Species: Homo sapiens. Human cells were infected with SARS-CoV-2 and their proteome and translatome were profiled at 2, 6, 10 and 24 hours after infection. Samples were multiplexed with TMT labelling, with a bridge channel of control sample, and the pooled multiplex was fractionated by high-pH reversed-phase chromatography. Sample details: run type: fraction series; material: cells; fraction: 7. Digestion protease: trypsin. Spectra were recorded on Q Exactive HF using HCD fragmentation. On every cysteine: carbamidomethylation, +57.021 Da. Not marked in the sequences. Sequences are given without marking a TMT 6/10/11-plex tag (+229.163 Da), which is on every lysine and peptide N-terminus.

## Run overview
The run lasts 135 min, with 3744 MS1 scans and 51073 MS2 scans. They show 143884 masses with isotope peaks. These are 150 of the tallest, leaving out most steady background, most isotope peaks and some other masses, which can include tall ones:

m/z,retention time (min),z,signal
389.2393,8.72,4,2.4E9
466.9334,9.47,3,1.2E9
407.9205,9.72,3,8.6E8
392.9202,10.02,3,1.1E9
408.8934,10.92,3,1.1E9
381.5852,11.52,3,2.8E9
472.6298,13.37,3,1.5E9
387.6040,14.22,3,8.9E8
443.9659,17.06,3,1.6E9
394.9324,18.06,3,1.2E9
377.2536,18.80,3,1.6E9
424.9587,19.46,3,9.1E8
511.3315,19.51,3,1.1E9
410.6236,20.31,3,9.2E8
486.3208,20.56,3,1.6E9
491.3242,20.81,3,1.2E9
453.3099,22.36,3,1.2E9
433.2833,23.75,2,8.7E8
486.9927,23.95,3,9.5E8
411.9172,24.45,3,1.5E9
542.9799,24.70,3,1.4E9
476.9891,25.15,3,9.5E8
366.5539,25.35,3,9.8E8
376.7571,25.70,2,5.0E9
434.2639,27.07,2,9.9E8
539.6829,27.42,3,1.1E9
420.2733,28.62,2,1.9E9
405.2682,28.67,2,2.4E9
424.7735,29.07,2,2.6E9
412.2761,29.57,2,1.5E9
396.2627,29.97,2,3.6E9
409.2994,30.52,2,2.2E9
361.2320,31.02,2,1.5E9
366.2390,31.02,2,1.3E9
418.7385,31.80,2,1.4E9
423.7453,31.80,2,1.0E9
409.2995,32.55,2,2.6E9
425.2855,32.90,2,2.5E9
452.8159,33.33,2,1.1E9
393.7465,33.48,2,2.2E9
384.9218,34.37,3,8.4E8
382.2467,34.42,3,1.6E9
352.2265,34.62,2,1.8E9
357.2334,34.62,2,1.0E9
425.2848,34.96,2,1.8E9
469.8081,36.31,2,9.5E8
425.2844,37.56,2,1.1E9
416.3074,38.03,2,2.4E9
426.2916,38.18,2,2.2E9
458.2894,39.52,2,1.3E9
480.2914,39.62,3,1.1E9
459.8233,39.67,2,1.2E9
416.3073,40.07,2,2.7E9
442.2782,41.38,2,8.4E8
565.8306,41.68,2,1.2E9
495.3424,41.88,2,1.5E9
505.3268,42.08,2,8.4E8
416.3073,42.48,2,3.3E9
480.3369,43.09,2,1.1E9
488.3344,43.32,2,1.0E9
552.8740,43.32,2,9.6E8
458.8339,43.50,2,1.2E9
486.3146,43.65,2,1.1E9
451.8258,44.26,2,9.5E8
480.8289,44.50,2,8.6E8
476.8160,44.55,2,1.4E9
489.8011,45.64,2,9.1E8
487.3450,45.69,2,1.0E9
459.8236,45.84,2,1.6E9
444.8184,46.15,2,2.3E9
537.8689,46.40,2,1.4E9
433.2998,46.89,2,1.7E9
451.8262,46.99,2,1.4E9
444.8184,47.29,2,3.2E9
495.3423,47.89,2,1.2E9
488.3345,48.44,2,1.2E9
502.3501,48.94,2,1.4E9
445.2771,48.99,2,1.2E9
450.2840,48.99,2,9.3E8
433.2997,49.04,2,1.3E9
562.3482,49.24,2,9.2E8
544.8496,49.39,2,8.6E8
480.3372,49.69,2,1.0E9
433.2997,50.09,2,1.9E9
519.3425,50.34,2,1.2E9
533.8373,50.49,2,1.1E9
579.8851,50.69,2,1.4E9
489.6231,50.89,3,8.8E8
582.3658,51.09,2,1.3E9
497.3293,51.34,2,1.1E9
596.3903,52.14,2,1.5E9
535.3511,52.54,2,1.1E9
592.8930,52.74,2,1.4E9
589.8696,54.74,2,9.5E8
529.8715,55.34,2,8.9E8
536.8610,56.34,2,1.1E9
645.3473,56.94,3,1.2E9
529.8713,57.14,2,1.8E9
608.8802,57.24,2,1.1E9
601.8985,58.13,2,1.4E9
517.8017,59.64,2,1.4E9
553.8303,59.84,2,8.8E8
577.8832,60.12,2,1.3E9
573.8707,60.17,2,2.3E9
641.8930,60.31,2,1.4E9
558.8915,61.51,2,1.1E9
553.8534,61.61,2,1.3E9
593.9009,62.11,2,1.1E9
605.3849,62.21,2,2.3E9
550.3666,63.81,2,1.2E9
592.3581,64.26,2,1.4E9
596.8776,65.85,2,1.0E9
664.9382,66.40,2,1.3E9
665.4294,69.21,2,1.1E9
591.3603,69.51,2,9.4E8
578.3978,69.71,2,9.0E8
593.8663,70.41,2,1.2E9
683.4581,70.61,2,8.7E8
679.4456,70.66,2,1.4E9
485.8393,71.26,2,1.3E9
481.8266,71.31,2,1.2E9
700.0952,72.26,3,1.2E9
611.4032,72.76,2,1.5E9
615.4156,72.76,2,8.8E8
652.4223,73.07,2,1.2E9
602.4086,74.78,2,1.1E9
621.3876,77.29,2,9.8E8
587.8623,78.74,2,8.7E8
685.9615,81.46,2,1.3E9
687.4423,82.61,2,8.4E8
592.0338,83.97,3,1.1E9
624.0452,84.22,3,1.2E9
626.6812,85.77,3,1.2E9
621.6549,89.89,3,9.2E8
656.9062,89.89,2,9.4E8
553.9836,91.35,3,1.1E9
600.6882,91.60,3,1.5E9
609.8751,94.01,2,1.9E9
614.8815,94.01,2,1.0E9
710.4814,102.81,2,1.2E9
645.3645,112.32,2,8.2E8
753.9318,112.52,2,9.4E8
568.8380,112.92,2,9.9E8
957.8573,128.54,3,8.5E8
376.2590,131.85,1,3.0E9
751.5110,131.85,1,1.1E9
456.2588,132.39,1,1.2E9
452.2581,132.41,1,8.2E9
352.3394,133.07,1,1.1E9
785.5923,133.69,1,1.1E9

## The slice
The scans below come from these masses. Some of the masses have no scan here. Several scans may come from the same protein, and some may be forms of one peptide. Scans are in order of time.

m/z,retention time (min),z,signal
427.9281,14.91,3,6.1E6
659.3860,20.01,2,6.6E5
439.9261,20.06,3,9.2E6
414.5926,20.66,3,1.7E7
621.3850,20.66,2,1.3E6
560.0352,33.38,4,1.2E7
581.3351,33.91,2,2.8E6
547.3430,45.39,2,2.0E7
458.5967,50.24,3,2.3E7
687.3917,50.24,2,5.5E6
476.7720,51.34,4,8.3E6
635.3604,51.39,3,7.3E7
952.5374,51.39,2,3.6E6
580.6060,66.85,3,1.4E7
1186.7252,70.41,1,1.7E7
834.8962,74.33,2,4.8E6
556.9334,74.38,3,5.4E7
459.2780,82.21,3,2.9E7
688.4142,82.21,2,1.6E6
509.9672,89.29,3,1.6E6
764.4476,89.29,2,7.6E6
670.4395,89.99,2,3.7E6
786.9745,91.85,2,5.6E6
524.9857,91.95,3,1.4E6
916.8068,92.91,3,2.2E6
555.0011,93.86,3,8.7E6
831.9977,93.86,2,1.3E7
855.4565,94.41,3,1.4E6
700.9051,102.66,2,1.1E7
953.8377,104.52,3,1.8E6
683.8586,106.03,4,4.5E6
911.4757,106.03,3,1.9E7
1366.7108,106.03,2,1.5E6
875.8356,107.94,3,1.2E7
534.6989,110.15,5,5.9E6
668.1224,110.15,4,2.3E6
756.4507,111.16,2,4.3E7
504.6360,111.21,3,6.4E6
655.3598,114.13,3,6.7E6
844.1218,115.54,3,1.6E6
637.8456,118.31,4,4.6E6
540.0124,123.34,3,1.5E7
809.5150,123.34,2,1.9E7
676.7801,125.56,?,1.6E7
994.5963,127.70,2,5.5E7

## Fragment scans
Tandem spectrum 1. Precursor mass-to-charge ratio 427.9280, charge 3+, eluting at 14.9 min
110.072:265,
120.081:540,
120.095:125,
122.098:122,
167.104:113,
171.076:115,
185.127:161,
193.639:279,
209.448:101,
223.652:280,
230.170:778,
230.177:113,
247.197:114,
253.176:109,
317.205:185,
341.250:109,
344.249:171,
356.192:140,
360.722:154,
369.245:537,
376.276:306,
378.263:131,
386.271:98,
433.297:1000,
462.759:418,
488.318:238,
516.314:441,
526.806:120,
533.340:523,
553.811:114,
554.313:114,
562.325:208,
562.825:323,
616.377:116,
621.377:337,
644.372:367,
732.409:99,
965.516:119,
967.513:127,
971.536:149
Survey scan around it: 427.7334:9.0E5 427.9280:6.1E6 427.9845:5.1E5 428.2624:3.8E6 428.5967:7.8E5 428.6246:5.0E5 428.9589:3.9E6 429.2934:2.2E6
Ranked matches:
1. RFQSTGK (confident)
Source protein: Kinesin-like protein KIF21A (KIF21A, Q7Z4S6)
Peak labels: 120.081 -> imm(F); 193.639 -> b1++; 230.170 -> tag ion; 376.276 -> y1; 386.271 -> b1; 433.297 -> y2; 516.314 -> b2-NH3; 533.340 -> b2; 621.377 -> y4; 644.372 -> b3-NH3; 732.409 -> y5-NH3

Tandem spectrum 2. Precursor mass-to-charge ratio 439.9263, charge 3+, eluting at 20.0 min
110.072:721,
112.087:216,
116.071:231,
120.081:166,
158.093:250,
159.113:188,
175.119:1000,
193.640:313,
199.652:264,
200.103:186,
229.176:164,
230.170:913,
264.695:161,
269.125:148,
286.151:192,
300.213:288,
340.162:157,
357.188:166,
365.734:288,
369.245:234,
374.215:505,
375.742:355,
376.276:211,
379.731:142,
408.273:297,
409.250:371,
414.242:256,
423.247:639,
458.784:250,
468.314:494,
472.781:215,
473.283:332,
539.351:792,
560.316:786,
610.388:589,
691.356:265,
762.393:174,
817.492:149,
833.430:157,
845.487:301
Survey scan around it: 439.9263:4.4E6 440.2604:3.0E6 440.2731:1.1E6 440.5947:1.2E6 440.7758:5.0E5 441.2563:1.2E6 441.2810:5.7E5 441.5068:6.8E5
Ranked matches:
1. RVAAMSVAQR (confident)
Source protein: ATP-dependent RNA helicase DHX15 (DHX15, O43143)
Peak labels: 112.087 -> imm(R-NH3); 158.093 -> y1-NH3; 175.119 -> y1; 193.640 -> b1++; 200.103 -> int(AQ); 230.170 -> tag ion; 286.151 -> y2-NH3; 357.188 -> y3-NH3; 374.215 -> y3; 379.731 -> b5++; 414.242 -> b6-H2O++; 423.247 -> b6++; 468.314 -> b2-NH3; 472.781 -> b7++; 473.283 -> y4; 539.351 -> b3-NH3; 560.316 -> y5; 610.388 -> b4-NH3; 691.356 -> y6; 762.393 -> y7; 817.492 -> a6; 833.430 -> y8; 845.487 -> b6

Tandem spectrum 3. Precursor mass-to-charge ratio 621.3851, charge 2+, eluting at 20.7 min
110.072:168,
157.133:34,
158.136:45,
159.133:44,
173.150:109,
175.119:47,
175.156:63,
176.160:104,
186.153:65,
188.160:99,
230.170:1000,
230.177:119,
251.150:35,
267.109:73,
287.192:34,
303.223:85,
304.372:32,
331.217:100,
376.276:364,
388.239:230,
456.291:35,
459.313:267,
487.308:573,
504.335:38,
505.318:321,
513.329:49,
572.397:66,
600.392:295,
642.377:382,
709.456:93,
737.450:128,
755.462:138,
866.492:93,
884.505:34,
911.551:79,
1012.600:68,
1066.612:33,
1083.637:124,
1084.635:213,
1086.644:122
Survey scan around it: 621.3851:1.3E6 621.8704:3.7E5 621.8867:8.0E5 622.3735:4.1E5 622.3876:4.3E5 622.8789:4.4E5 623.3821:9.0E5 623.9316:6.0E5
Ranked matches:
1. TGVIHEK (confident)
Source protein: Protein PRRC1 (PRRC1, Q96M27)
Peak labels: 110.072 -> imm(H); 230.170 -> tag ion; 251.150 -> int(IH); 267.109 -> int(HE); 303.223 -> a1; 331.217 -> b1; 376.276 -> y1; 388.239 -> b2; 459.313 -> a3; 487.308 -> b3; 505.318 -> y2; 572.397 -> a4; 600.392 -> b4; 642.377 -> y3; 709.456 -> a5; 737.450 -> b5; 755.462 -> y4; 866.492 -> b6; 911.551 -> y6

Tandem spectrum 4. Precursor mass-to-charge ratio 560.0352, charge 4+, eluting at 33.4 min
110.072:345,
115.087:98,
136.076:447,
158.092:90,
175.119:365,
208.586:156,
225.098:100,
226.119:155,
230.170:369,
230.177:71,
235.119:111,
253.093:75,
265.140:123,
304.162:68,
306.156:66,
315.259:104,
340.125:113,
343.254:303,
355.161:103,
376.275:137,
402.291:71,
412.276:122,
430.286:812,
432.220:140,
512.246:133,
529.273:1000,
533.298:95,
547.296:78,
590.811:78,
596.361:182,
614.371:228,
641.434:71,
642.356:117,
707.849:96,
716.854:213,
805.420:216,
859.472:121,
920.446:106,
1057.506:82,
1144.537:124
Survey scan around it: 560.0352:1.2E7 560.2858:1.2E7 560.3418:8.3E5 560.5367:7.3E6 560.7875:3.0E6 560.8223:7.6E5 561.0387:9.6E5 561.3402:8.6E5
Ranked matches:
1. LSPSTSGPHSHDYLPQER (confident)
Source protein: Helicase MOV-10 (MOV10, Q9HCE1)
Peak labels: 110.072 -> imm(H); 136.076 -> imm(Y); 158.092 -> y1-NH3; 175.119 -> y1; 225.098 -> int(HS); 226.119 -> int(PQ); 230.170 -> tag ion; 235.119 -> int(PH); 253.093 -> int(HD); 265.140 -> y4++; 304.162 -> y2; 315.259 -> a1; 340.125 -> int(SHD); 343.254 -> b1; 355.161 -> int(PQE); 402.291 -> a2; 412.276 -> b2-H2O; 430.286 -> b2; 432.220 -> y3; 512.246 -> y4-NH3; 529.273 -> y4; 547.296 -> b9++; 590.811 -> b10++; 596.361 -> b4-H2O; 614.371 -> b4; 642.356 -> y5; 707.849 -> b12-H2O++; 716.854 -> b12++; 805.420 -> y6; 859.472 -> b7; 920.446 -> y7; 1057.506 -> y8; 1144.537 -> y9

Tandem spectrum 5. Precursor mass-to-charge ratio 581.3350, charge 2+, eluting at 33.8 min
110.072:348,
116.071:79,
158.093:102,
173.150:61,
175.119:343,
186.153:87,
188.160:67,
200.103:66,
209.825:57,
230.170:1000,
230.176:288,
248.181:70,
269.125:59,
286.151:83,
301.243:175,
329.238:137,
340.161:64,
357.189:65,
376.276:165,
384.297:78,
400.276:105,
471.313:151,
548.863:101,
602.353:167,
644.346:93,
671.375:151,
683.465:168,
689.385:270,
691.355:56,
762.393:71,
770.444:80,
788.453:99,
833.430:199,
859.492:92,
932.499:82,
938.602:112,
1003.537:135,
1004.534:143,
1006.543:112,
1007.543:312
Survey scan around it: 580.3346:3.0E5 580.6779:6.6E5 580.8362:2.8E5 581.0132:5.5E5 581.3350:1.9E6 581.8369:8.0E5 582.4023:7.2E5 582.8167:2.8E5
Relative to scan 2, the neutral mass is about 156.10 Da lighter. Recurring here: scan 2's y1, y6, y7 and y8. Shifted by that mass: scan 2's b6 to 689.385 (b5 here).
Ranked matches:
1. VAAMSVAQR (confident)
Source protein: ATP-dependent RNA helicase DHX15 (DHX15, O43143)
Peak labels: 158.093 -> y1-NH3; 175.119 -> y1; 230.170 -> tag ion; 286.151 -> y2-NH3; 301.243 -> a1; 329.238 -> b1; 357.189 -> y3-NH3; 400.276 -> b2; 471.313 -> b3; 602.353 -> b4; 671.375 -> b5-H2O; 689.385 -> b5; 691.355 -> y6; 762.393 -> y7; 770.444 -> b6-H2O; 788.453 -> b6; 833.430 -> y8; 859.492 -> b7

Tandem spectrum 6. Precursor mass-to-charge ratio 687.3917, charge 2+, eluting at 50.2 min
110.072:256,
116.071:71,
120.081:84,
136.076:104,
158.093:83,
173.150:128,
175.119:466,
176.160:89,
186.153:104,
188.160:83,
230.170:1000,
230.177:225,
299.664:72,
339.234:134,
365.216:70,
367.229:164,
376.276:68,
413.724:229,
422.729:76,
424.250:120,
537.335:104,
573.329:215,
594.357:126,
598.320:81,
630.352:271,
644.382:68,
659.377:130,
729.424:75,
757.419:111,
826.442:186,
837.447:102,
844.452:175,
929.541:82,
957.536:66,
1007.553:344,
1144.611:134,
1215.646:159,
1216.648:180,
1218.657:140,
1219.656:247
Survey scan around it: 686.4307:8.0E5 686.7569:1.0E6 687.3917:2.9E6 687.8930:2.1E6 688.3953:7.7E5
Ranked matches:
1. HGLGYSLLER (confident)
Source protein: Helicase MOV-10 (MOV10, Q9HCE1)
Peak labels: 110.072 -> imm(H); 136.076 -> imm(Y); 158.093 -> y1-NH3; 175.119 -> y1; 230.170 -> tag ion; 339.234 -> a1; 367.229 -> b1; 413.724 -> b6-H2O++; 422.729 -> b6++; 424.250 -> b2; 537.335 -> b3; 594.357 -> b4; 729.424 -> a5; 757.419 -> b5; 826.442 -> b6-H2O; 837.447 -> y7; 844.452 -> b6; 929.541 -> a7; 957.536 -> b7; 1007.553 -> y9

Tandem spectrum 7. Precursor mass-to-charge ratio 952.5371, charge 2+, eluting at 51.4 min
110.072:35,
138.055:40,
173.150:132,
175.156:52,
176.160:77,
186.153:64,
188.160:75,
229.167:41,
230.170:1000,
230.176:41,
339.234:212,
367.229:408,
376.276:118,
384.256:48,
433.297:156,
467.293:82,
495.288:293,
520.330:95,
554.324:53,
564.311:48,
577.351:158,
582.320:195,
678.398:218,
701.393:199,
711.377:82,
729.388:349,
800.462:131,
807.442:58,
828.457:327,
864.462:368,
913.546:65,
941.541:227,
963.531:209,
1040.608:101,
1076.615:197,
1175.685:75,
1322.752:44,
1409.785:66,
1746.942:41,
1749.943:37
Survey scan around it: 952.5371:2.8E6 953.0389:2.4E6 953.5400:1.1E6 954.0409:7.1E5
Ranked matches:
1. HQSFVLVGETGSGK (confident)
Source protein: ATP-dependent RNA helicase DHX15 (DHX15, O43143)
Peak labels: 110.072 -> imm(H); 230.170 -> tag ion; 339.234 -> a1; 367.229 -> b1; 376.276 -> y1; 433.297 -> y2; 467.293 -> a2; 495.288 -> b2; 520.330 -> y3; 554.324 -> a3; 564.311 -> b3-H2O; 577.351 -> y4; 582.320 -> b3; 678.398 -> y5; 701.393 -> a4; 711.377 -> b4-H2O; 729.388 -> b4; 800.462 -> a5; 807.442 -> y6; 828.457 -> b5; 864.462 -> y7; 913.546 -> a6; 941.541 -> b6; 963.531 -> y8; 1040.608 -> b7; 1076.615 -> y9; 1175.685 -> y10; 1322.752 -> y11; 1409.785 -> y12

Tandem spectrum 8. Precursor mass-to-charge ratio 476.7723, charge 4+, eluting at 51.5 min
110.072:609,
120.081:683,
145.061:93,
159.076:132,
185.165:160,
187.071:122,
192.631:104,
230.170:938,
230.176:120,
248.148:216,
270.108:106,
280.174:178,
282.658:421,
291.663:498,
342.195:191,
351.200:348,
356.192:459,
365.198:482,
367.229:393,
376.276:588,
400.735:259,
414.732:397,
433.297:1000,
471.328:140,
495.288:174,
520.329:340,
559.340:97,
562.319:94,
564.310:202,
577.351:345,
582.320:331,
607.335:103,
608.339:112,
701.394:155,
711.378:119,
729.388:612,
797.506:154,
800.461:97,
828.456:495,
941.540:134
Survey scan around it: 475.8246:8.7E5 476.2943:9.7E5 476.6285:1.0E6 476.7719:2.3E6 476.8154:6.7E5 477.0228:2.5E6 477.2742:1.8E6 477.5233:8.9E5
The same neutral mass as scan 7, in a different charge state and at about the same time. Recurring here: scan 7's b3, b4, b5, b6, y1, y2, y3 and y4.
Ranked matches:
1. HQSFVLVGETGSGK (confident)
Source protein: ATP-dependent RNA helicase DHX15 (DHX15, O43143)
Peak labels: 110.072 -> imm(H); 120.081 -> imm(F); 145.061 -> int(GS); 159.076 -> int(TG); 187.071 -> int(GE); 230.170 -> tag ion; 248.148 -> b2++; 280.174 -> y4-H2O++; 282.658 -> b3-H2O++; 291.663 -> b3++; 356.192 -> b4-H2O++; 365.198 -> b4++; 367.229 -> b1; 376.276 -> y1; 414.732 -> b5++; 433.297 -> y2; 495.288 -> b2; 520.329 -> y3; 559.340 -> y4-H2O; 564.310 -> b3-H2O; 577.351 -> y4; 582.320 -> b3; 701.394 -> a4; 711.378 -> b4-H2O; 729.388 -> b4; 800.461 -> a5; 828.456 -> b5; 941.540 -> b6

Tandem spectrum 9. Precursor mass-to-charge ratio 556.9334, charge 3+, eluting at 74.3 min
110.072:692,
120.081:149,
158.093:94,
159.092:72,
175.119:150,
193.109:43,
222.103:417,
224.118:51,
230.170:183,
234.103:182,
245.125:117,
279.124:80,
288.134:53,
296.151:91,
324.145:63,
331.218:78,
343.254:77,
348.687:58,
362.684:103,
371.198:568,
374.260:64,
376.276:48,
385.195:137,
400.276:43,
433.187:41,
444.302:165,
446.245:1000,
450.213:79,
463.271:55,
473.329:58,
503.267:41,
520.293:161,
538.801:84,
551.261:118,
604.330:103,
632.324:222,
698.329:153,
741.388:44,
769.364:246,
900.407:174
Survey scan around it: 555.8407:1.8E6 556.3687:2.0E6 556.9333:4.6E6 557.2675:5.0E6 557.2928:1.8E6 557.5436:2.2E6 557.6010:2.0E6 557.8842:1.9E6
Ranked matches:
1. TDWHMAFTGMSR (confident)
Source protein: Protein PRRC1 (PRRC1, Q96M27)
Peak labels: 110.072 -> imm(H); 120.081 -> imm(F); 158.093 -> y1-NH3; 159.092 -> imm(W); 175.119 -> y1; 230.170 -> tag ion; 245.125 -> y2-NH3; 296.151 -> int(WH-CO); 324.145 -> int(WH); 331.218 -> b1; 385.195 -> b4++; 433.187 -> y4-NH3; 446.245 -> b2; 450.213 -> y4; 551.261 -> y5; 604.330 -> a3; 632.324 -> b3; 698.329 -> y6; 769.364 -> y7

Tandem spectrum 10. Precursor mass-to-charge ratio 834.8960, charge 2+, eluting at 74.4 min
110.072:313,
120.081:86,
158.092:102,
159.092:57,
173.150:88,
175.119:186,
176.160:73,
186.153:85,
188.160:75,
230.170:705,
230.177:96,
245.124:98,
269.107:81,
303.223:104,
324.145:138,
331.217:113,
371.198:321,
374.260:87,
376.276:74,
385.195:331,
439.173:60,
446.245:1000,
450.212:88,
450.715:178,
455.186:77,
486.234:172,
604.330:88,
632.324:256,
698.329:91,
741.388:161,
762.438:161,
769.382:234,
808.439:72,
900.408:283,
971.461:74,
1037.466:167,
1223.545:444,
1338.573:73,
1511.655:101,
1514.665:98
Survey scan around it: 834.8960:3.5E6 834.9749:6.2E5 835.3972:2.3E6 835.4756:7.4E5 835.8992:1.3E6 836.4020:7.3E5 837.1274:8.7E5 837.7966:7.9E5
Same neutral mass as scan 9, at another charge and at about the same time. Shared peaks include scan 9's b1, b2, b3, y1, y4 and y6.
Ranked matches:
1. TDWHMAFTGMSR (confident)
Source protein: Protein PRRC1 (PRRC1, Q96M27)
Peak labels: 110.072 -> imm(H); 120.081 -> imm(F); 158.092 -> y1-NH3; 159.092 -> imm(W); 175.119 -> y1; 230.170 -> tag ion; 245.124 -> y2-NH3; 269.107 -> int(HM); 303.223 -> a1; 324.145 -> int(WH); 331.217 -> b1; 439.173 -> int(DWH); 446.245 -> b2; 450.212 -> y4; 455.186 -> int(WHM); 486.234 -> b6++; 604.330 -> a3; 632.324 -> b3; 698.329 -> y6; 741.388 -> a4; 769.382 -> b4; 971.461 -> b6; 1037.466 -> y9; 1223.545 -> y10; 1338.573 -> y11

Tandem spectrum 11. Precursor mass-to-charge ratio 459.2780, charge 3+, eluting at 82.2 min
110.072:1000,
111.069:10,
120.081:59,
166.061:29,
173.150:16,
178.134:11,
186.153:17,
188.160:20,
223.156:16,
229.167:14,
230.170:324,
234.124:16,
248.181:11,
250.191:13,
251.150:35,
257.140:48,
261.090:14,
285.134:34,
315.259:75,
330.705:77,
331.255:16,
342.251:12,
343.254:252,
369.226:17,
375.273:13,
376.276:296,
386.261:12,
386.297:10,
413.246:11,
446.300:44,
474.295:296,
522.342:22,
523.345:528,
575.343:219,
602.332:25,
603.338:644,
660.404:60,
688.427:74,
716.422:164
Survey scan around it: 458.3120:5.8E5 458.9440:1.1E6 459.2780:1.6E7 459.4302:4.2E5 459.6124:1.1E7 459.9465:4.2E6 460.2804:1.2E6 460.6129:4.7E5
Ranked matches:
1. LMELHFK (confident)
Source protein: Beta-catenin-like protein 1 (CTNNBL1, Q8WYA6)
Peak labels: 110.072 -> imm(H); 120.081 -> imm(F); 223.156 -> int(LH-CO); 230.170 -> tag ion; 251.150 -> int(LH); 257.140 -> int(HF-CO); 261.090 -> int(ME); 285.134 -> int(HF); 315.259 -> a1; 330.705 -> y3++; 343.254 -> b1; 376.276 -> y1; 446.300 -> a2; 474.295 -> b2; 523.345 -> y2; 575.343 -> a3; 603.338 -> b3; 660.404 -> y3; 688.427 -> a4; 716.422 -> b4

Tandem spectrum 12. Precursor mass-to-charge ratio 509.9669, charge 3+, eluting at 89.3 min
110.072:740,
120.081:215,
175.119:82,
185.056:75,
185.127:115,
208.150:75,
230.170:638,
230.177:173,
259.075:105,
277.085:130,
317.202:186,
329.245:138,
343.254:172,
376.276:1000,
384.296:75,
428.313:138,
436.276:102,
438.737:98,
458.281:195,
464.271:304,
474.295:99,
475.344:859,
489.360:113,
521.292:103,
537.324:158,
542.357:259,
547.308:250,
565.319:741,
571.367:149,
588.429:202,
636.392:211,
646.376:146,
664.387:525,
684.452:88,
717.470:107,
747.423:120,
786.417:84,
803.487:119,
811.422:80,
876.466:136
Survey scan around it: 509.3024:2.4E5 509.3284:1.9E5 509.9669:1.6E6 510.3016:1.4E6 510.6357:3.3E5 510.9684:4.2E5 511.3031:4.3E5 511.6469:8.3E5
Ranked matches:
1. SFTVM[Oxidation]ELVK (confident)
Source protein: Endoribonuclease LACTB2 (LACTB2, Q53H82)
Peak labels: 120.081 -> imm(F); 230.170 -> tag ion; 259.075 -> int(M[Oxidation]E-H2O); 277.085 -> int(M[Oxidation]E); 317.202 -> b1; 376.276 -> y1; 436.276 -> a2; 464.271 -> b2; 475.344 -> y2; 537.324 -> a3; 547.308 -> b3-H2O; 565.319 -> b3; 588.429 -> y3; 636.392 -> a4; 646.376 -> b4-H2O; 664.387 -> b4; 717.470 -> y4; 747.423 -> b5-CH4SO; 811.422 -> b5; 876.466 -> b6-CH4SO

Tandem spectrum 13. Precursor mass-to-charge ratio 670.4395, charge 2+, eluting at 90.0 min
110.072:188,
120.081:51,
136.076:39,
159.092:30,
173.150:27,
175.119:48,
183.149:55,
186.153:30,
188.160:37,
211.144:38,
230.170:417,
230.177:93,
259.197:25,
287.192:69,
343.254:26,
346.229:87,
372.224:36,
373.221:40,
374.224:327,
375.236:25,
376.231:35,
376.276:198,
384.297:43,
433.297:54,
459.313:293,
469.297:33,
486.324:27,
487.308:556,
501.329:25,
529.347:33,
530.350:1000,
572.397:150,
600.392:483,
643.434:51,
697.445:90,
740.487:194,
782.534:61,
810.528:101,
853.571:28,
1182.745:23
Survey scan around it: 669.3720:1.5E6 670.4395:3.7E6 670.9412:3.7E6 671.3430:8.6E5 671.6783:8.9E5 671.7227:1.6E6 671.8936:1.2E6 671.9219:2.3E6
Ranked matches:
1. GSLLPIPGK (confident)
Source protein: Protein YIPF1 (YIPF1, Q9Y548)
Peak labels: 183.149 -> int(LP-CO); 211.144 -> int(LP); 230.170 -> tag ion; 259.197 -> a1; 287.192 -> b1; 346.229 -> a2; 374.224 -> b2; 376.276 -> y1; 433.297 -> y2; 459.313 -> a3; 469.297 -> b3-H2O; 487.308 -> b3; 530.350 -> y3; 572.397 -> a4; 600.392 -> b4; 643.434 -> y4; 697.445 -> b5; 740.487 -> y5; 782.534 -> a6; 810.528 -> b6; 853.571 -> y6

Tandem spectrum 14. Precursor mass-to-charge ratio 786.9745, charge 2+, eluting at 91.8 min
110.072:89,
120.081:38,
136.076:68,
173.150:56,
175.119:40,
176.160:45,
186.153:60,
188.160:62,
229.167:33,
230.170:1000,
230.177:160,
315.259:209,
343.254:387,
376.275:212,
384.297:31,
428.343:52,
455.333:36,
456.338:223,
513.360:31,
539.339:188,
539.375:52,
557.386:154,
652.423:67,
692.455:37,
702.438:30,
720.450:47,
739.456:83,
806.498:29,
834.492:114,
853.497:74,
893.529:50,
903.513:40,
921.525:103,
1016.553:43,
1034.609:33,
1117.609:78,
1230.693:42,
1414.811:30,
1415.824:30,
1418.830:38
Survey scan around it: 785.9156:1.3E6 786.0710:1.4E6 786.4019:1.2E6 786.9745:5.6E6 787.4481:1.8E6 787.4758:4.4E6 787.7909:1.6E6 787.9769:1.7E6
Ranked matches:
1. LLTYNSLYK (confident)
Source protein: Helicase MOV-10 (MOV10, Q9HCE1)
Peak labels: 136.076 -> imm(Y); 230.170 -> tag ion; 315.259 -> a1; 343.254 -> b1; 376.275 -> y1; 428.343 -> a2; 456.338 -> b2; 539.339 -> y2; 539.375 -> b3-H2O; 557.386 -> b3; 652.423 -> y3; 692.455 -> a4; 702.438 -> b4-H2O; 720.450 -> b4; 739.456 -> y4; 806.498 -> a5; 834.492 -> b5; 853.497 -> y5; 893.529 -> a6; 903.513 -> b6-H2O; 921.525 -> b6; 1016.553 -> y6; 1034.609 -> b7; 1117.609 -> y7; 1230.693 -> y8

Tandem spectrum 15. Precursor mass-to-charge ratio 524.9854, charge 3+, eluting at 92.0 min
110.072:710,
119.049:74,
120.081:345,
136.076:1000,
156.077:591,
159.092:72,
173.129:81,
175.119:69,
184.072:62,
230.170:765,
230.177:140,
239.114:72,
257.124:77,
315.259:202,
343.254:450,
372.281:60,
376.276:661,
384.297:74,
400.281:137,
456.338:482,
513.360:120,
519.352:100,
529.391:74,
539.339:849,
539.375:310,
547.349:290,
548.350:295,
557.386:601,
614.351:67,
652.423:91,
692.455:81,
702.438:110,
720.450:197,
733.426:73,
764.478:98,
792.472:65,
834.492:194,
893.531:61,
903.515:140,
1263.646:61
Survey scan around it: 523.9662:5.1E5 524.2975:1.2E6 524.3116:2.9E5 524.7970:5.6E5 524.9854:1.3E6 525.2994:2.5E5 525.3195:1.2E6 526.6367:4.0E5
The same neutral mass as scan 14, in a different charge state and at about the same time. Shared peaks include scan 14's b1, b2, b3, b4, b5, y1, y2 and y3.
Ranked matches:
1. LLTYNSLYK (confident)
Source protein: Helicase MOV-10 (MOV10, Q9HCE1)
Peak labels: 136.076 -> imm(Y); 230.170 -> tag ion; 315.259 -> a1; 343.254 -> b1; 376.276 -> y1; 456.338 -> b2; 529.391 -> a3; 539.339 -> y2; 539.375 -> b3-H2O; 557.386 -> b3; 652.423 -> y3; 692.455 -> a4; 702.438 -> b4-H2O; 720.450 -> b4; 834.492 -> b5; 903.515 -> b6-H2O

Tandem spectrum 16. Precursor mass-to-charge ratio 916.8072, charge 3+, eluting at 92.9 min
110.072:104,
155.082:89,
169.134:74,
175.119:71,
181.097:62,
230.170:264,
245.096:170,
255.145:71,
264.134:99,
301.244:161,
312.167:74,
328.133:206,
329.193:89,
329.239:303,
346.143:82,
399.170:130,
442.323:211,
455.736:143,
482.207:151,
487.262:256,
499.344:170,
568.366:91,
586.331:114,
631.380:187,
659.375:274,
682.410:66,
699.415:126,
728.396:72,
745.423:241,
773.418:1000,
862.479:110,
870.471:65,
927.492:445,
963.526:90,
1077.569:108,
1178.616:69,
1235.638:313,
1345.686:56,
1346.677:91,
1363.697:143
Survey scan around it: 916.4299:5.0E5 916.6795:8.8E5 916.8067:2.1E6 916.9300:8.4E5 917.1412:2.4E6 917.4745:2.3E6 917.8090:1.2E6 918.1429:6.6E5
Ranked matches:
1. VLGCNPGPM[Oxidation]TLQGTNTYLVGTGPR (confident)
Source protein: Endoribonuclease LACTB2 (LACTB2, Q53H82)
Peak labels: 155.082 -> int(PG); 175.119 -> y1; 230.170 -> tag ion; 245.096 -> int(PM[Oxidation]); 255.145 -> y2-NH3; 301.244 -> a1; 312.167 -> y3-NH3; 328.133 -> int(PM[Oxidation]T-H2O); 329.193 -> y3; 329.239 -> b1; 346.143 -> int(PM[Oxidation]T); 399.170 -> int(PGPM[Oxidation]); 442.323 -> b2; 487.262 -> y5; 499.344 -> b3; 586.331 -> y6; 631.380 -> a4; 659.375 -> b4; 699.415 -> y7; 745.423 -> a5; 773.418 -> b5; 862.479 -> y8; 870.471 -> b6; 927.492 -> b7; 963.526 -> y9; 1077.569 -> y10; 1178.616 -> y11; 1235.638 -> y12; 1345.686 -> y13-H2O; 1346.677 -> y13-NH3; 1363.697 -> y13

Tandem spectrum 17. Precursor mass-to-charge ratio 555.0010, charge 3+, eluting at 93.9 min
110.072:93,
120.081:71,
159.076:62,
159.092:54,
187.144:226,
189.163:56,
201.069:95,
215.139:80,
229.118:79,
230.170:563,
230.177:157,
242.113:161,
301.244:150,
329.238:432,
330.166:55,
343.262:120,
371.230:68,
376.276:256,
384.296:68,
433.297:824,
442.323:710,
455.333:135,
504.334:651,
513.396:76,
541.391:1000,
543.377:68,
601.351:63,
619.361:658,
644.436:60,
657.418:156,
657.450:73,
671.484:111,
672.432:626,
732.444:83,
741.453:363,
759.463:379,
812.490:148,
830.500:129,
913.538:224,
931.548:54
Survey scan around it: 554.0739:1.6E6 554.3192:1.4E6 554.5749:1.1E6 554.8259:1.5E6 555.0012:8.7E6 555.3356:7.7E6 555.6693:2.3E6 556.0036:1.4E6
Ranked matches:
1. VIVMSATLDAGK (confident)
Source protein: ATP-dependent RNA helicase DHX15 (DHX15, O43143)
Peak labels: 159.076 -> int(SA); 187.144 -> int(TL-CO); 215.139 -> int(TL); 229.118 -> int(LD); 230.170 -> tag ion; 301.244 -> a1; 329.238 -> b1; 330.166 -> int(TLD); 376.276 -> y1; 433.297 -> y2; 442.323 -> b2; 504.334 -> y3; 513.396 -> a3; 541.391 -> b3; 601.351 -> y4-H2O; 619.361 -> y4; 644.436 -> a4; 672.432 -> b4; 732.444 -> y5; 741.453 -> b5-H2O; 759.463 -> b5; 812.490 -> b6-H2O; 830.500 -> b6; 913.538 -> b7-H2O; 931.548 -> b7

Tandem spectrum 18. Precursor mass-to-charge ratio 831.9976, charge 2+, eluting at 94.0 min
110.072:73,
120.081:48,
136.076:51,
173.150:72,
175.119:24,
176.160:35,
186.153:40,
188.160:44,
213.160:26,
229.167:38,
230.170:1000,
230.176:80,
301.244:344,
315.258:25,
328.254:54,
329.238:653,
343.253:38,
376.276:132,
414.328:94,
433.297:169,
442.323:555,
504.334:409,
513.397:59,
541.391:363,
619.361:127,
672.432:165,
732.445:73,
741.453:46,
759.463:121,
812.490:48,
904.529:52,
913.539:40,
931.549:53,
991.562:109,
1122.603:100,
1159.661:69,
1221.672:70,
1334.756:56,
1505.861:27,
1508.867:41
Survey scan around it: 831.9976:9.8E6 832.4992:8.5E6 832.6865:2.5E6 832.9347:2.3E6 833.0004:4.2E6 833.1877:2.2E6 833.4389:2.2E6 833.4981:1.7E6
The same neutral mass as scan 17, at another charge and at about the same time. Recurring here: that scan's b4, b5, b7, y1, y2, y3, y4 and y5.
Ranked matches:
1. VIVMSATLDAGK (confident)
Source protein: ATP-dependent RNA helicase DHX15 (DHX15, O43143)
Peak labels: 213.160 -> int(IV); 230.170 -> tag ion; 301.244 -> a1; 329.238 -> b1; 376.276 -> y1; 414.328 -> a2; 433.297 -> y2; 442.323 -> b2; 504.334 -> y3; 513.397 -> a3; 541.391 -> b3; 619.361 -> y4; 672.432 -> b4; 732.445 -> y5; 741.453 -> b5-H2O; 759.463 -> b5; 812.490 -> b6-H2O; 904.529 -> y7; 913.539 -> b7-H2O; 931.549 -> b7; 991.562 -> y8; 1122.603 -> y9; 1159.661 -> b9; 1221.672 -> y10; 1334.756 -> y11

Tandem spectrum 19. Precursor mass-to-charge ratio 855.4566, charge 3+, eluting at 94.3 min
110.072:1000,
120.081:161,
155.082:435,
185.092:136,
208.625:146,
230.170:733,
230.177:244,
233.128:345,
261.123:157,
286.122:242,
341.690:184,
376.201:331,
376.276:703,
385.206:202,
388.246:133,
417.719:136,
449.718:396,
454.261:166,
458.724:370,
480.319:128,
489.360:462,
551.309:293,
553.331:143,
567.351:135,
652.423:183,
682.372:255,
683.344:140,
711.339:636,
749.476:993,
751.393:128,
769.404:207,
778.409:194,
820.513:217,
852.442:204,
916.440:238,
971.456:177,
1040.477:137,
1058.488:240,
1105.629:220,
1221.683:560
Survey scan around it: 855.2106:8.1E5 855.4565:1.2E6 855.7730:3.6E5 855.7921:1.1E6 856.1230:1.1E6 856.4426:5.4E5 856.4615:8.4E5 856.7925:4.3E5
Ranked matches:
1. HSVESM[Oxidation]ITTLDPGMAPYIK (confident)
Source protein: Protein PRRC1 (PRRC1, Q96M27)
Peak labels: 110.072 -> imm(H); 155.082 -> int(PG); 230.170 -> tag ion; 233.128 -> int(PY-CO); 261.123 -> int(PY); 286.122 -> int(PGM); 341.690 -> b4++; 376.201 -> b5-H2O++; 376.276 -> y1; 385.206 -> b5++; 449.718 -> b6-H2O++; 454.261 -> b2; 458.724 -> b6++; 489.360 -> y2; 553.331 -> b3; 652.423 -> y3; 682.372 -> b4; 749.476 -> y4; 751.393 -> b5-H2O; 769.404 -> b5; 820.513 -> y5; 852.442 -> b6-CH4SO; 916.440 -> b6; 1105.629 -> y8

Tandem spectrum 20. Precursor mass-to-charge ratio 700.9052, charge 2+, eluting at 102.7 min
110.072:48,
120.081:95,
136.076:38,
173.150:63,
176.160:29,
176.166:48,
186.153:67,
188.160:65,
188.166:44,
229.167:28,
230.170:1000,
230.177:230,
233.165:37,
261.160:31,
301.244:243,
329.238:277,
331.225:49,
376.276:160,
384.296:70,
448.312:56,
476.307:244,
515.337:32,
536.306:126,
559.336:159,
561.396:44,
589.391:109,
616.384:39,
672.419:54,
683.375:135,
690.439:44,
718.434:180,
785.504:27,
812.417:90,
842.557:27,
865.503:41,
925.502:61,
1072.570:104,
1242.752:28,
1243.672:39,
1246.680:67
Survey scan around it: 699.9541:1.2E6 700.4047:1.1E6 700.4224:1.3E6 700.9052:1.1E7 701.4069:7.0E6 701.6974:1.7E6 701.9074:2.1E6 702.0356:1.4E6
Ranked matches:
1. VFLEFCK (confident)
Source protein: Helicase MOV-10 (MOV10, Q9HCE1)
Peak labels: 120.081 -> imm(F); 230.170 -> tag ion; 233.165 -> int(FL-CO); 261.160 -> int(FL); 301.244 -> a1; 329.238 -> b1; 376.276 -> y1; 448.312 -> a2; 476.307 -> b2; 536.306 -> y2; 561.396 -> a3; 589.391 -> b3; 683.375 -> y3; 690.439 -> a4; 718.434 -> b4; 812.417 -> y4; 865.503 -> b5; 925.502 -> y5; 1072.570 -> y6

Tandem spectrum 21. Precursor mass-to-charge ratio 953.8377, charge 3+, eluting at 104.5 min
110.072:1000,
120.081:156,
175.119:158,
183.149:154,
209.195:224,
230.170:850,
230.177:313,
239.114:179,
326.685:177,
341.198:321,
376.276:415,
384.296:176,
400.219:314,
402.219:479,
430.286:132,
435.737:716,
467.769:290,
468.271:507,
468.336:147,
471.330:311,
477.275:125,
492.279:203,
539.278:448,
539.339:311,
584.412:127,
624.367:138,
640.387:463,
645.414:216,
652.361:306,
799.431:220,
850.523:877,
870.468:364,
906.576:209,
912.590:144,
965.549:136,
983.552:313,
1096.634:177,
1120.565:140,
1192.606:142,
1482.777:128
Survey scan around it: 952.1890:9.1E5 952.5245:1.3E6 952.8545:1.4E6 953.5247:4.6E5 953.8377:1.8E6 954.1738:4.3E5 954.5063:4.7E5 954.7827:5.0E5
Ranked matches:
1. GDHLFALLSSETHQEDPITYK (confident)
Source protein: Helicase MOV-10 (MOV10, Q9HCE1)
Peak labels: 110.072 -> imm(H); 120.081 -> imm(F); 230.170 -> tag ion; 239.114 -> int(TH); 326.685 -> b4++; 376.276 -> y1; 400.219 -> b5++; 402.219 -> b2; 435.737 -> b6++; 492.279 -> b7++; 539.278 -> b3; 539.339 -> y2; 624.367 -> a4; 640.387 -> y3; 652.361 -> b4; 799.431 -> b5; 850.523 -> y5; 870.468 -> b6; 965.549 -> y6; 983.552 -> b7; 1096.634 -> b8; 1482.777 -> b12-H2O

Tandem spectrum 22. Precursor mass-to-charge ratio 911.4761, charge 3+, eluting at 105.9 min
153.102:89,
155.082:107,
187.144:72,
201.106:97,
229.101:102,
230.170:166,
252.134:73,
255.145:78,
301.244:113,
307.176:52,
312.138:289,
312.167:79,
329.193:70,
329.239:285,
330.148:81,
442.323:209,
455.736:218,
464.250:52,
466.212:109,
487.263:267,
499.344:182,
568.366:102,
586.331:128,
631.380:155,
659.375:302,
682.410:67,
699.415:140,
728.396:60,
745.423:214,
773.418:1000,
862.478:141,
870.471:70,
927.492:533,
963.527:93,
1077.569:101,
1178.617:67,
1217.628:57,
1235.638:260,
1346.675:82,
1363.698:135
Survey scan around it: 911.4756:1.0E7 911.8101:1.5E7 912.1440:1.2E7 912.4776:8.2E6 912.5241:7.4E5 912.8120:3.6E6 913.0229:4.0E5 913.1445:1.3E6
Against scan 16, this peptide measures about 15.99 Da lighter. The peaks in common include scan 16's y6, y7, y8, y9, y10, y11, y12 and y13.
Ranked matches:
1. VLGCNPGPMTLQGTNTYLVGTGPR (confident)
Source protein: Endoribonuclease LACTB2 (LACTB2, Q53H82)
Peak labels: 155.082 -> int(PG); 201.106 -> int(PM-CO); 229.101 -> int(PM); 230.170 -> tag ion; 252.134 -> int(PGP); 255.145 -> y2-NH3; 301.244 -> a1; 312.138 -> int(PMT-H2O); 312.167 -> y3-NH3; 329.193 -> y3; 329.239 -> b1; 330.148 -> int(PMT); 442.323 -> b2; 487.263 -> y5; 499.344 -> b3; 586.331 -> y6; 631.380 -> a4; 659.375 -> b4; 699.415 -> y7; 745.423 -> a5; 773.418 -> b5; 862.478 -> y8; 870.471 -> b6; 927.492 -> b7; 963.527 -> y9; 1077.569 -> y10; 1178.617 -> y11; 1217.628 -> y12-H2O; 1235.638 -> y12; 1346.675 -> y13-NH3; 1363.698 -> y13

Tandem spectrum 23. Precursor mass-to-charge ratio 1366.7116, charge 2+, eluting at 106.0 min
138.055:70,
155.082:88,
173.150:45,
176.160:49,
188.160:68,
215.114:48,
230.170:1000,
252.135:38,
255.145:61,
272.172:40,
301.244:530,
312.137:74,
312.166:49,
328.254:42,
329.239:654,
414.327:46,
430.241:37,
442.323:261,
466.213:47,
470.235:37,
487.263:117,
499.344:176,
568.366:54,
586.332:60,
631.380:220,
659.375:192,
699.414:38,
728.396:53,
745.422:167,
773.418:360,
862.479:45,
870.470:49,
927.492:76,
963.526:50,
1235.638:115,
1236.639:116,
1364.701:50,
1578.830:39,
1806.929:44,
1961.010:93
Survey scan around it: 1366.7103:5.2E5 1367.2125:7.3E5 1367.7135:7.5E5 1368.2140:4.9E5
Same neutral mass as scan 22, in a different charge state and at about the same time. The peaks in common include scan 22's b6, b7, y5, y6, y7, y8, y9 and y12.
Ranked matches:
1. VLGCNPGPMTLQGTNTYLVGTGPR (confident)
Source protein: Endoribonuclease LACTB2 (LACTB2, Q53H82)
Peak labels: 155.082 -> int(PG); 230.170 -> tag ion; 252.135 -> int(PGP); 255.145 -> y2-NH3; 272.172 -> y2; 301.244 -> a1; 312.166 -> y3-NH3; 329.239 -> b1; 414.327 -> a2; 430.241 -> y4; 442.323 -> b2; 470.235 -> y5-NH3; 487.263 -> y5; 499.344 -> b3; 586.332 -> y6; 631.380 -> a4; 659.375 -> b4; 699.414 -> y7; 745.422 -> a5; 773.418 -> b5; 862.479 -> y8; 870.470 -> b6; 927.492 -> b7; 963.526 -> y9; 1235.638 -> y12; 1236.639 -> y12 13C

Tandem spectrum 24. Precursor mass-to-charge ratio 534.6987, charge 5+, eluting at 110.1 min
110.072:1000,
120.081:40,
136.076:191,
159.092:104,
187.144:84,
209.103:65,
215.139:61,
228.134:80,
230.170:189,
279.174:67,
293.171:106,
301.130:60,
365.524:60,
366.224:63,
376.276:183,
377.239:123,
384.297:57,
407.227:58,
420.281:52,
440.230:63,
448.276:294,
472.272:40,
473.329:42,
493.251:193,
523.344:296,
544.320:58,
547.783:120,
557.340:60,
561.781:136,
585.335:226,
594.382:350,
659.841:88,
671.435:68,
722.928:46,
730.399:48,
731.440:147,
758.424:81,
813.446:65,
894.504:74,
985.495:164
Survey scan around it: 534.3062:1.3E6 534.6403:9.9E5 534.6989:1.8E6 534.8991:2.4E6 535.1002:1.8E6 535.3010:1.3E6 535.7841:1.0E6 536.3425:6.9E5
Ranked matches:
1. FAHIDGDHLTLLNVYHAFK (confident)
Source protein: ATP-dependent RNA helicase DHX15 (DHX15, O43143)
Peak labels: 110.072 -> imm(H); 120.081 -> imm(F); 136.076 -> imm(Y); 187.144 -> int(LT-CO); 209.103 -> int(AH); 215.139 -> int(LT); 228.134 -> int(LN); 230.170 -> tag ion; 293.171 -> b3++; 301.130 -> int(YH); 366.224 -> y4++; 376.276 -> y1; 377.239 -> b1; 407.227 -> b5++; 420.281 -> a2; 448.276 -> b2; 493.251 -> b7++; 523.344 -> y2; 557.340 -> a3; 561.781 -> b8++; 585.335 -> b3; 594.382 -> y3; 659.841 -> b10-H2O++; 731.440 -> y4; 813.446 -> b5; 894.504 -> y5; 985.495 -> b7

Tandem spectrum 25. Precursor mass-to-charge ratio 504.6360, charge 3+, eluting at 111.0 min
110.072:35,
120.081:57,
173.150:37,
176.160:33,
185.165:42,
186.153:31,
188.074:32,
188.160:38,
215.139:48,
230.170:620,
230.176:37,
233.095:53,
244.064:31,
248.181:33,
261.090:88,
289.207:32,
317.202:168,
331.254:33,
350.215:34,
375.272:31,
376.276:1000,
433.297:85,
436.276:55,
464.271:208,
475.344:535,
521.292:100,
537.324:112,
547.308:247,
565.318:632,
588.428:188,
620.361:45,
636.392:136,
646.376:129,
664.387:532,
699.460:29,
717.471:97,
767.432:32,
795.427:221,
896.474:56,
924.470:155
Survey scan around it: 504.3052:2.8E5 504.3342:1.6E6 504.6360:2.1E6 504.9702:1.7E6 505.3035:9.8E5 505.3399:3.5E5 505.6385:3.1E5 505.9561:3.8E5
Against scan 12, this peptide measures about 15.99 Da lighter. The peaks in common include scan 12's b1, b2, b3, b4, y1, y2, y3 and y4. Moved by the same mass: scan 12's b5 to 795.427.
Ranked matches:
1. SFTVMELVK (confident)
Source protein: Endoribonuclease LACTB2 (LACTB2, Q53H82)
Peak labels: 120.081 -> imm(F); 230.170 -> tag ion; 233.095 -> int(ME-CO); 261.090 -> int(ME); 289.207 -> a1; 317.202 -> b1; 350.215 -> y7+++; 376.276 -> y1; 436.276 -> a2; 464.271 -> b2; 475.344 -> y2; 537.324 -> a3; 547.308 -> b3-H2O; 565.318 -> b3; 588.428 -> y3; 636.392 -> a4; 646.376 -> b4-H2O; 664.387 -> b4; 699.460 -> y4-H2O; 717.471 -> y4; 767.432 -> a5; 795.427 -> b5; 896.474 -> a6; 924.470 -> b6

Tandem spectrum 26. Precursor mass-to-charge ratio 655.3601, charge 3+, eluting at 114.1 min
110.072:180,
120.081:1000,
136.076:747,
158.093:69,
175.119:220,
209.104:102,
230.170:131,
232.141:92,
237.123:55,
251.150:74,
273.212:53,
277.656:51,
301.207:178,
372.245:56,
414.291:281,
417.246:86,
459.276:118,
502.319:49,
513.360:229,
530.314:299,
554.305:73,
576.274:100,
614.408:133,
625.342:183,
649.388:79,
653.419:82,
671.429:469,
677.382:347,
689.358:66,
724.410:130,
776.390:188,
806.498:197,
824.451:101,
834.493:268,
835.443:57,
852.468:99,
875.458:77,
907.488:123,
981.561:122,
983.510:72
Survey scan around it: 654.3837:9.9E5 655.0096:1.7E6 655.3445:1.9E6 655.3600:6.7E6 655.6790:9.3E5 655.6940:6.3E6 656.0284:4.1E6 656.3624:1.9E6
Ranked matches:
1. ALVTGYFMQVAHLER (confident)
Source protein: ATP-dependent RNA helicase DHX15 (DHX15, O43143)
Peak labels: 110.072 -> imm(H); 120.081 -> imm(F); 136.076 -> imm(Y); 158.093 -> y1-NH3; 175.119 -> y1; 209.104 -> int(AH); 230.170 -> tag ion; 251.150 -> int(HL); 273.212 -> a1; 277.656 -> y4++; 301.207 -> b1; 414.291 -> b2; 417.246 -> y3; 513.360 -> b3; 554.305 -> y4; 614.408 -> b4; 625.342 -> y5; 653.419 -> b5-H2O; 671.429 -> b5; 724.410 -> y6; 806.498 -> a6; 834.493 -> b6; 835.443 -> y7-NH3; 852.468 -> y7; 981.561 -> b7; 983.510 -> y8
Likely co-fragmented peptide: AASAFFTYVSLSQEGR (3+, m/z 655.01): 232.141 -> y2; 372.245 -> b2; 459.276 -> b3; 530.314 -> b4; 576.274 -> y5; 677.382 -> b5; 689.358 -> y6; 776.390 -> y7; 824.451 -> b6; 875.458 -> y8

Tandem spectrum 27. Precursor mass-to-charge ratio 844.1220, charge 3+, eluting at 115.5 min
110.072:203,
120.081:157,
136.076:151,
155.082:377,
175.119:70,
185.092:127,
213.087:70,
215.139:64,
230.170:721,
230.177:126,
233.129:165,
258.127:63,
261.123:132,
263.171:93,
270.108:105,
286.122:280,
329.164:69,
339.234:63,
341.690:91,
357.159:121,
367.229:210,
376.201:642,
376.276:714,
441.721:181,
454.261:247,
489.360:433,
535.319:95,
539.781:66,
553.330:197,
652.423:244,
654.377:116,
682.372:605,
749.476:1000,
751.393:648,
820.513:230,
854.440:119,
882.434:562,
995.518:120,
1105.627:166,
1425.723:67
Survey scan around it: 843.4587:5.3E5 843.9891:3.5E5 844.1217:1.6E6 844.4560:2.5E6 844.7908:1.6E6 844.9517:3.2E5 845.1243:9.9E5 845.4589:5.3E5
Relative to scan 19, the neutral mass is about 34.00 Da lighter. Recurring here: scan 19's b4, b4++, y1, y2, y3, y4, y5 and y8. Moved by the same mass, divided by the ion's charge: that scan's b6 to 882.434, b6++ to 441.721.
Ranked matches:
1. HSVES[Dehydrated]MITTLDPGMAPYIK (probable)
Source protein: Protein PRRC1 (PRRC1, Q96M27)
Peak labels: 110.072 -> imm(H); 136.076 -> imm(Y); 155.082 -> int(PG); 185.092 -> int(DP-CO); 213.087 -> int(DP); 215.139 -> int(IT); 230.170 -> tag ion; 233.129 -> int(PY-CO); 261.123 -> int(PY); 270.108 -> int(DPG); 286.122 -> int(PGM); 339.234 -> a1; 341.690 -> b4++; 357.159 -> int(PGMA); 367.229 -> b1; 376.201 -> b5++; 376.276 -> y1; 441.721 -> b6++; 454.261 -> b2; 489.360 -> y2; 535.319 -> b3-H2O; 539.781 -> b8-H2O++; 553.330 -> b3; 652.423 -> y3; 654.377 -> a4; 682.372 -> b4; 749.476 -> y4; 751.393 -> b5; 820.513 -> y5; 854.440 -> a6; 882.434 -> b6; 995.518 -> b7; 1105.627 -> y8; 1425.723 -> b11

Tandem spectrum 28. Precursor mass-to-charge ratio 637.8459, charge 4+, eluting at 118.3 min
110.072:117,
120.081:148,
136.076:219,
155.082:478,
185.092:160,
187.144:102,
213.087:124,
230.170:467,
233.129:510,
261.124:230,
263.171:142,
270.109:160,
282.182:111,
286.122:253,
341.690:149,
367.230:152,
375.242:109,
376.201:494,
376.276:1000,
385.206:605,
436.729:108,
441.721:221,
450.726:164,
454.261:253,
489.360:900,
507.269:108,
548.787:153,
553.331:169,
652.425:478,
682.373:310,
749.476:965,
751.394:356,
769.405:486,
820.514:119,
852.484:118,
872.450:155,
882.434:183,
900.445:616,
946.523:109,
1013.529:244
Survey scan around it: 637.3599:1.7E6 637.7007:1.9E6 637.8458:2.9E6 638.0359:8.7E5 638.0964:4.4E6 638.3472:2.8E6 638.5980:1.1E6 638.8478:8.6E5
Compared with scan 19, this peptide measures about 15.99 Da lighter. Shared peaks include scan 19's b4++, b5, b5++, y1, y2, y3, y4 and y5. Shifted by that mass, divided by the ion's charge: that scan's b6 to 900.445, b6++ to 450.726.
Ranked matches:
1. HSVESMITTLDPGMAPYIK (confident)
Source protein: Protein PRRC1 (PRRC1, Q96M27)
Peak labels: 110.072 -> imm(H); 136.076 -> imm(Y); 155.082 -> int(PG); 185.092 -> int(DP-CO); 213.087 -> int(DP); 230.170 -> tag ion; 233.129 -> int(PY-CO); 261.124 -> int(PY); 270.109 -> int(DPG); 286.122 -> int(PGM); 341.690 -> b4++; 367.230 -> b1; 375.242 -> y4++; 376.201 -> b5-H2O++; 376.276 -> y1; 385.206 -> b5++; 441.721 -> b6-H2O++; 450.726 -> b6++; 454.261 -> b2; 489.360 -> y2; 507.269 -> b7++; 548.787 -> b8-H2O++; 553.331 -> b3; 652.425 -> y3; 682.373 -> b4; 749.476 -> y4; 751.394 -> b5-H2O; 769.405 -> b5; 820.514 -> y5; 872.450 -> a6; 882.434 -> b6-H2O; 900.445 -> b6; 1013.529 -> b7

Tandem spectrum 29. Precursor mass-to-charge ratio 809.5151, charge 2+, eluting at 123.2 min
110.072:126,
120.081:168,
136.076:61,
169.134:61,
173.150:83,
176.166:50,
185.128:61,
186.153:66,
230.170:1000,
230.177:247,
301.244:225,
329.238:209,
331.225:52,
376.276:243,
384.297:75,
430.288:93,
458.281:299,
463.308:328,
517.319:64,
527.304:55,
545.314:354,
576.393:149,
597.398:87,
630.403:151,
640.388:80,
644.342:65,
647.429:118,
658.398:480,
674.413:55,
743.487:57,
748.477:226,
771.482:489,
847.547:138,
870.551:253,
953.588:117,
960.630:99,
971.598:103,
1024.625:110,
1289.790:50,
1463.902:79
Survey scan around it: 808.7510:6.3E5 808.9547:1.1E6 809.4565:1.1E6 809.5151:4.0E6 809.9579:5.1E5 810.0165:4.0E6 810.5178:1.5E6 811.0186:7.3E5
Ranked matches:
1. VESLLVTAISK (confident)
Source protein: ATP-dependent RNA helicase DHX15 (DHX15, O43143)
Peak labels: 185.128 -> int(AI); 230.170 -> tag ion; 301.244 -> a1; 329.238 -> b1; 376.276 -> y1; 430.288 -> a2; 458.281 -> b2; 463.308 -> y2; 517.319 -> a3; 527.304 -> b3-H2O; 545.314 -> b3; 576.393 -> y3; 630.403 -> y4-NH3; 640.388 -> b4-H2O; 647.429 -> y4; 658.398 -> b4; 743.487 -> a5; 748.477 -> y5; 771.482 -> b5; 847.547 -> y6; 870.551 -> b6; 953.588 -> b7-H2O; 960.630 -> y7; 971.598 -> b7; 1024.625 -> b8-H2O; 1289.790 -> y10

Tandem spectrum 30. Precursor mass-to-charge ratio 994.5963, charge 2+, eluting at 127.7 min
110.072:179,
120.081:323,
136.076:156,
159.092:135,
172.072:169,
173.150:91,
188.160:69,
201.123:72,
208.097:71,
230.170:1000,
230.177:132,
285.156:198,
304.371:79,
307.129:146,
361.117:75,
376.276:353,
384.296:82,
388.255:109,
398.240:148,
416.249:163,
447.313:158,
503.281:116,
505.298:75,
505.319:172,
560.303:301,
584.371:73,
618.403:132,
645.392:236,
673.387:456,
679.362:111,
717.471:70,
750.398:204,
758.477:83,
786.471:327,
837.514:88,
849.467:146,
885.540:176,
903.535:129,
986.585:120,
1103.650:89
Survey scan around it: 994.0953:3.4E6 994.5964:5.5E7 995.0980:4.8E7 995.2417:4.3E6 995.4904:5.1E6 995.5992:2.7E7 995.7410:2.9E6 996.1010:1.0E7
Ranked matches:
1. WSGLLVTVGEVLEK (confident)
Source protein: Protein PRRC1 (PRRC1, Q96M27)
Peak labels: 159.092 -> imm(W); 201.123 -> int(VT); 230.170 -> tag ion; 376.276 -> y1; 388.255 -> a1; 416.249 -> b1; 503.281 -> b2; 505.319 -> y2; 560.303 -> b3; 618.403 -> y3; 645.392 -> a4; 673.387 -> b4; 717.471 -> y4; 758.477 -> a5; 786.471 -> b5; 885.540 -> b6; 903.535 -> y6; 986.585 -> b7; 1103.650 -> y8

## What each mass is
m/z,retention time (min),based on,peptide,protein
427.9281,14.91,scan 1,RFQSTGK,KIF21A
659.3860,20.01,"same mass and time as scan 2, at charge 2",RVAAMSVAQR,DHX15
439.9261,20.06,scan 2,RVAAMSVAQR,DHX15
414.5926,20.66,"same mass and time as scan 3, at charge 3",TGVIHEK,PRRC1
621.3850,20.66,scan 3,TGVIHEK,PRRC1
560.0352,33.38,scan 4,LSPSTSGPHSHDYLPQER,MOV10
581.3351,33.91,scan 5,VAAMSVAQR,DHX15
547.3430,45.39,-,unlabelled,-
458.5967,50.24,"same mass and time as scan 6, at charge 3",HGLGYSLLER,MOV10
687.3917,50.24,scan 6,HGLGYSLLER,MOV10
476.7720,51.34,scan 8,HQSFVLVGETGSGK,DHX15
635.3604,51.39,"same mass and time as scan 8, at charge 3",HQSFVLVGETGSGK,DHX15
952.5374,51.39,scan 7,HQSFVLVGETGSGK,DHX15
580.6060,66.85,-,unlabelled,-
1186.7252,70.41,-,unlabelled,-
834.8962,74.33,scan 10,TDWHMAFTGMSR,PRRC1
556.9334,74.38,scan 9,TDWHMAFTGMSR,PRRC1
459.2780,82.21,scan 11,LMELHFK,CTNNBL1
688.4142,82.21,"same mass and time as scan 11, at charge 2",LMELHFK,CTNNBL1
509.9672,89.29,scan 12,SFTVM[Oxidation]ELVK,LACTB2
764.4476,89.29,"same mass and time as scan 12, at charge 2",SFTVM[Oxidation]ELVK,LACTB2
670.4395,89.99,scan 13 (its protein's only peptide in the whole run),GSLLPIPGK,YIPF1 (rests on one peptide)
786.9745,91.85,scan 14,LLTYNSLYK,MOV10
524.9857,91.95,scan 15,LLTYNSLYK,MOV10
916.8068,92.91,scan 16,VLGCNPGPM[Oxidation]TLQGTNTYLVGTGPR,LACTB2
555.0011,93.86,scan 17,VIVMSATLDAGK,DHX15
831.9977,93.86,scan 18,VIVMSATLDAGK,DHX15
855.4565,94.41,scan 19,HSVESM[Oxidation]ITTLDPGMAPYIK,PRRC1
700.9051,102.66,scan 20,VFLEFCK,MOV10
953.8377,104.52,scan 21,GDHLFALLSSETHQEDPITYK,MOV10
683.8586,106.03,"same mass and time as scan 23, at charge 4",VLGCNPGPMTLQGTNTYLVGTGPR,LACTB2
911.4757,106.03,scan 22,VLGCNPGPMTLQGTNTYLVGTGPR,LACTB2
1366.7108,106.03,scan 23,VLGCNPGPMTLQGTNTYLVGTGPR,LACTB2
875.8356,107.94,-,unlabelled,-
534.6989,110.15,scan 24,FAHIDGDHLTLLNVYHAFK,DHX15
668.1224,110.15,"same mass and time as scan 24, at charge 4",FAHIDGDHLTLLNVYHAFK,DHX15
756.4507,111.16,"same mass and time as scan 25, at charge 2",SFTVMELVK,LACTB2
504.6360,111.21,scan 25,SFTVMELVK,LACTB2
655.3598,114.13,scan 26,ALVTGYFMQVAHLER,DHX15
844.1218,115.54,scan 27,HSVES[Dehydrated]MITTLDPGMAPYIK,PRRC1
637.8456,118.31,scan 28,HSVESMITTLDPGMAPYIK,PRRC1
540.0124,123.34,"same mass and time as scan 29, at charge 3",VESLLVTAISK,DHX15
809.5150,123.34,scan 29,VESLLVTAISK,DHX15
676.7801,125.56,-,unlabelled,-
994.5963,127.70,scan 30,WSGLLVTVGEVLEK,PRRC1

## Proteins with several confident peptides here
- Scans 2, 5, 7, 8, 17, 18, 24, 26 and 29: 7 peptides of ATP-dependent RNA helicase DHX15 (DHX15, O43143). These scans cover residues 153-166, 195-204, 288-299, 453-463, 617-635 and 692-706 of its 795 residues.
- Scans 3, 9, 10, 19, 27, 28 and 30: 4 peptides of Protein PRRC1 (PRRC1, Q96M27). These scans cover residues 235-253, 319-325, 389-402 and 410-421 of its 445 residues.
- Scans 4, 6, 14, 15, 20 and 21: 5 peptides of Helicase MOV-10 (MOV10, Q9HCE1). These scans cover residues 394-414, 696-714, 933-939 and 968-985 of its 1003 residues.
- Scans 12, 16, 22, 23 and 25: 2 peptides of Endoribonuclease LACTB2 (LACTB2, Q53H82). These scans cover residues 18-41 and 235-243 of its 288 residues.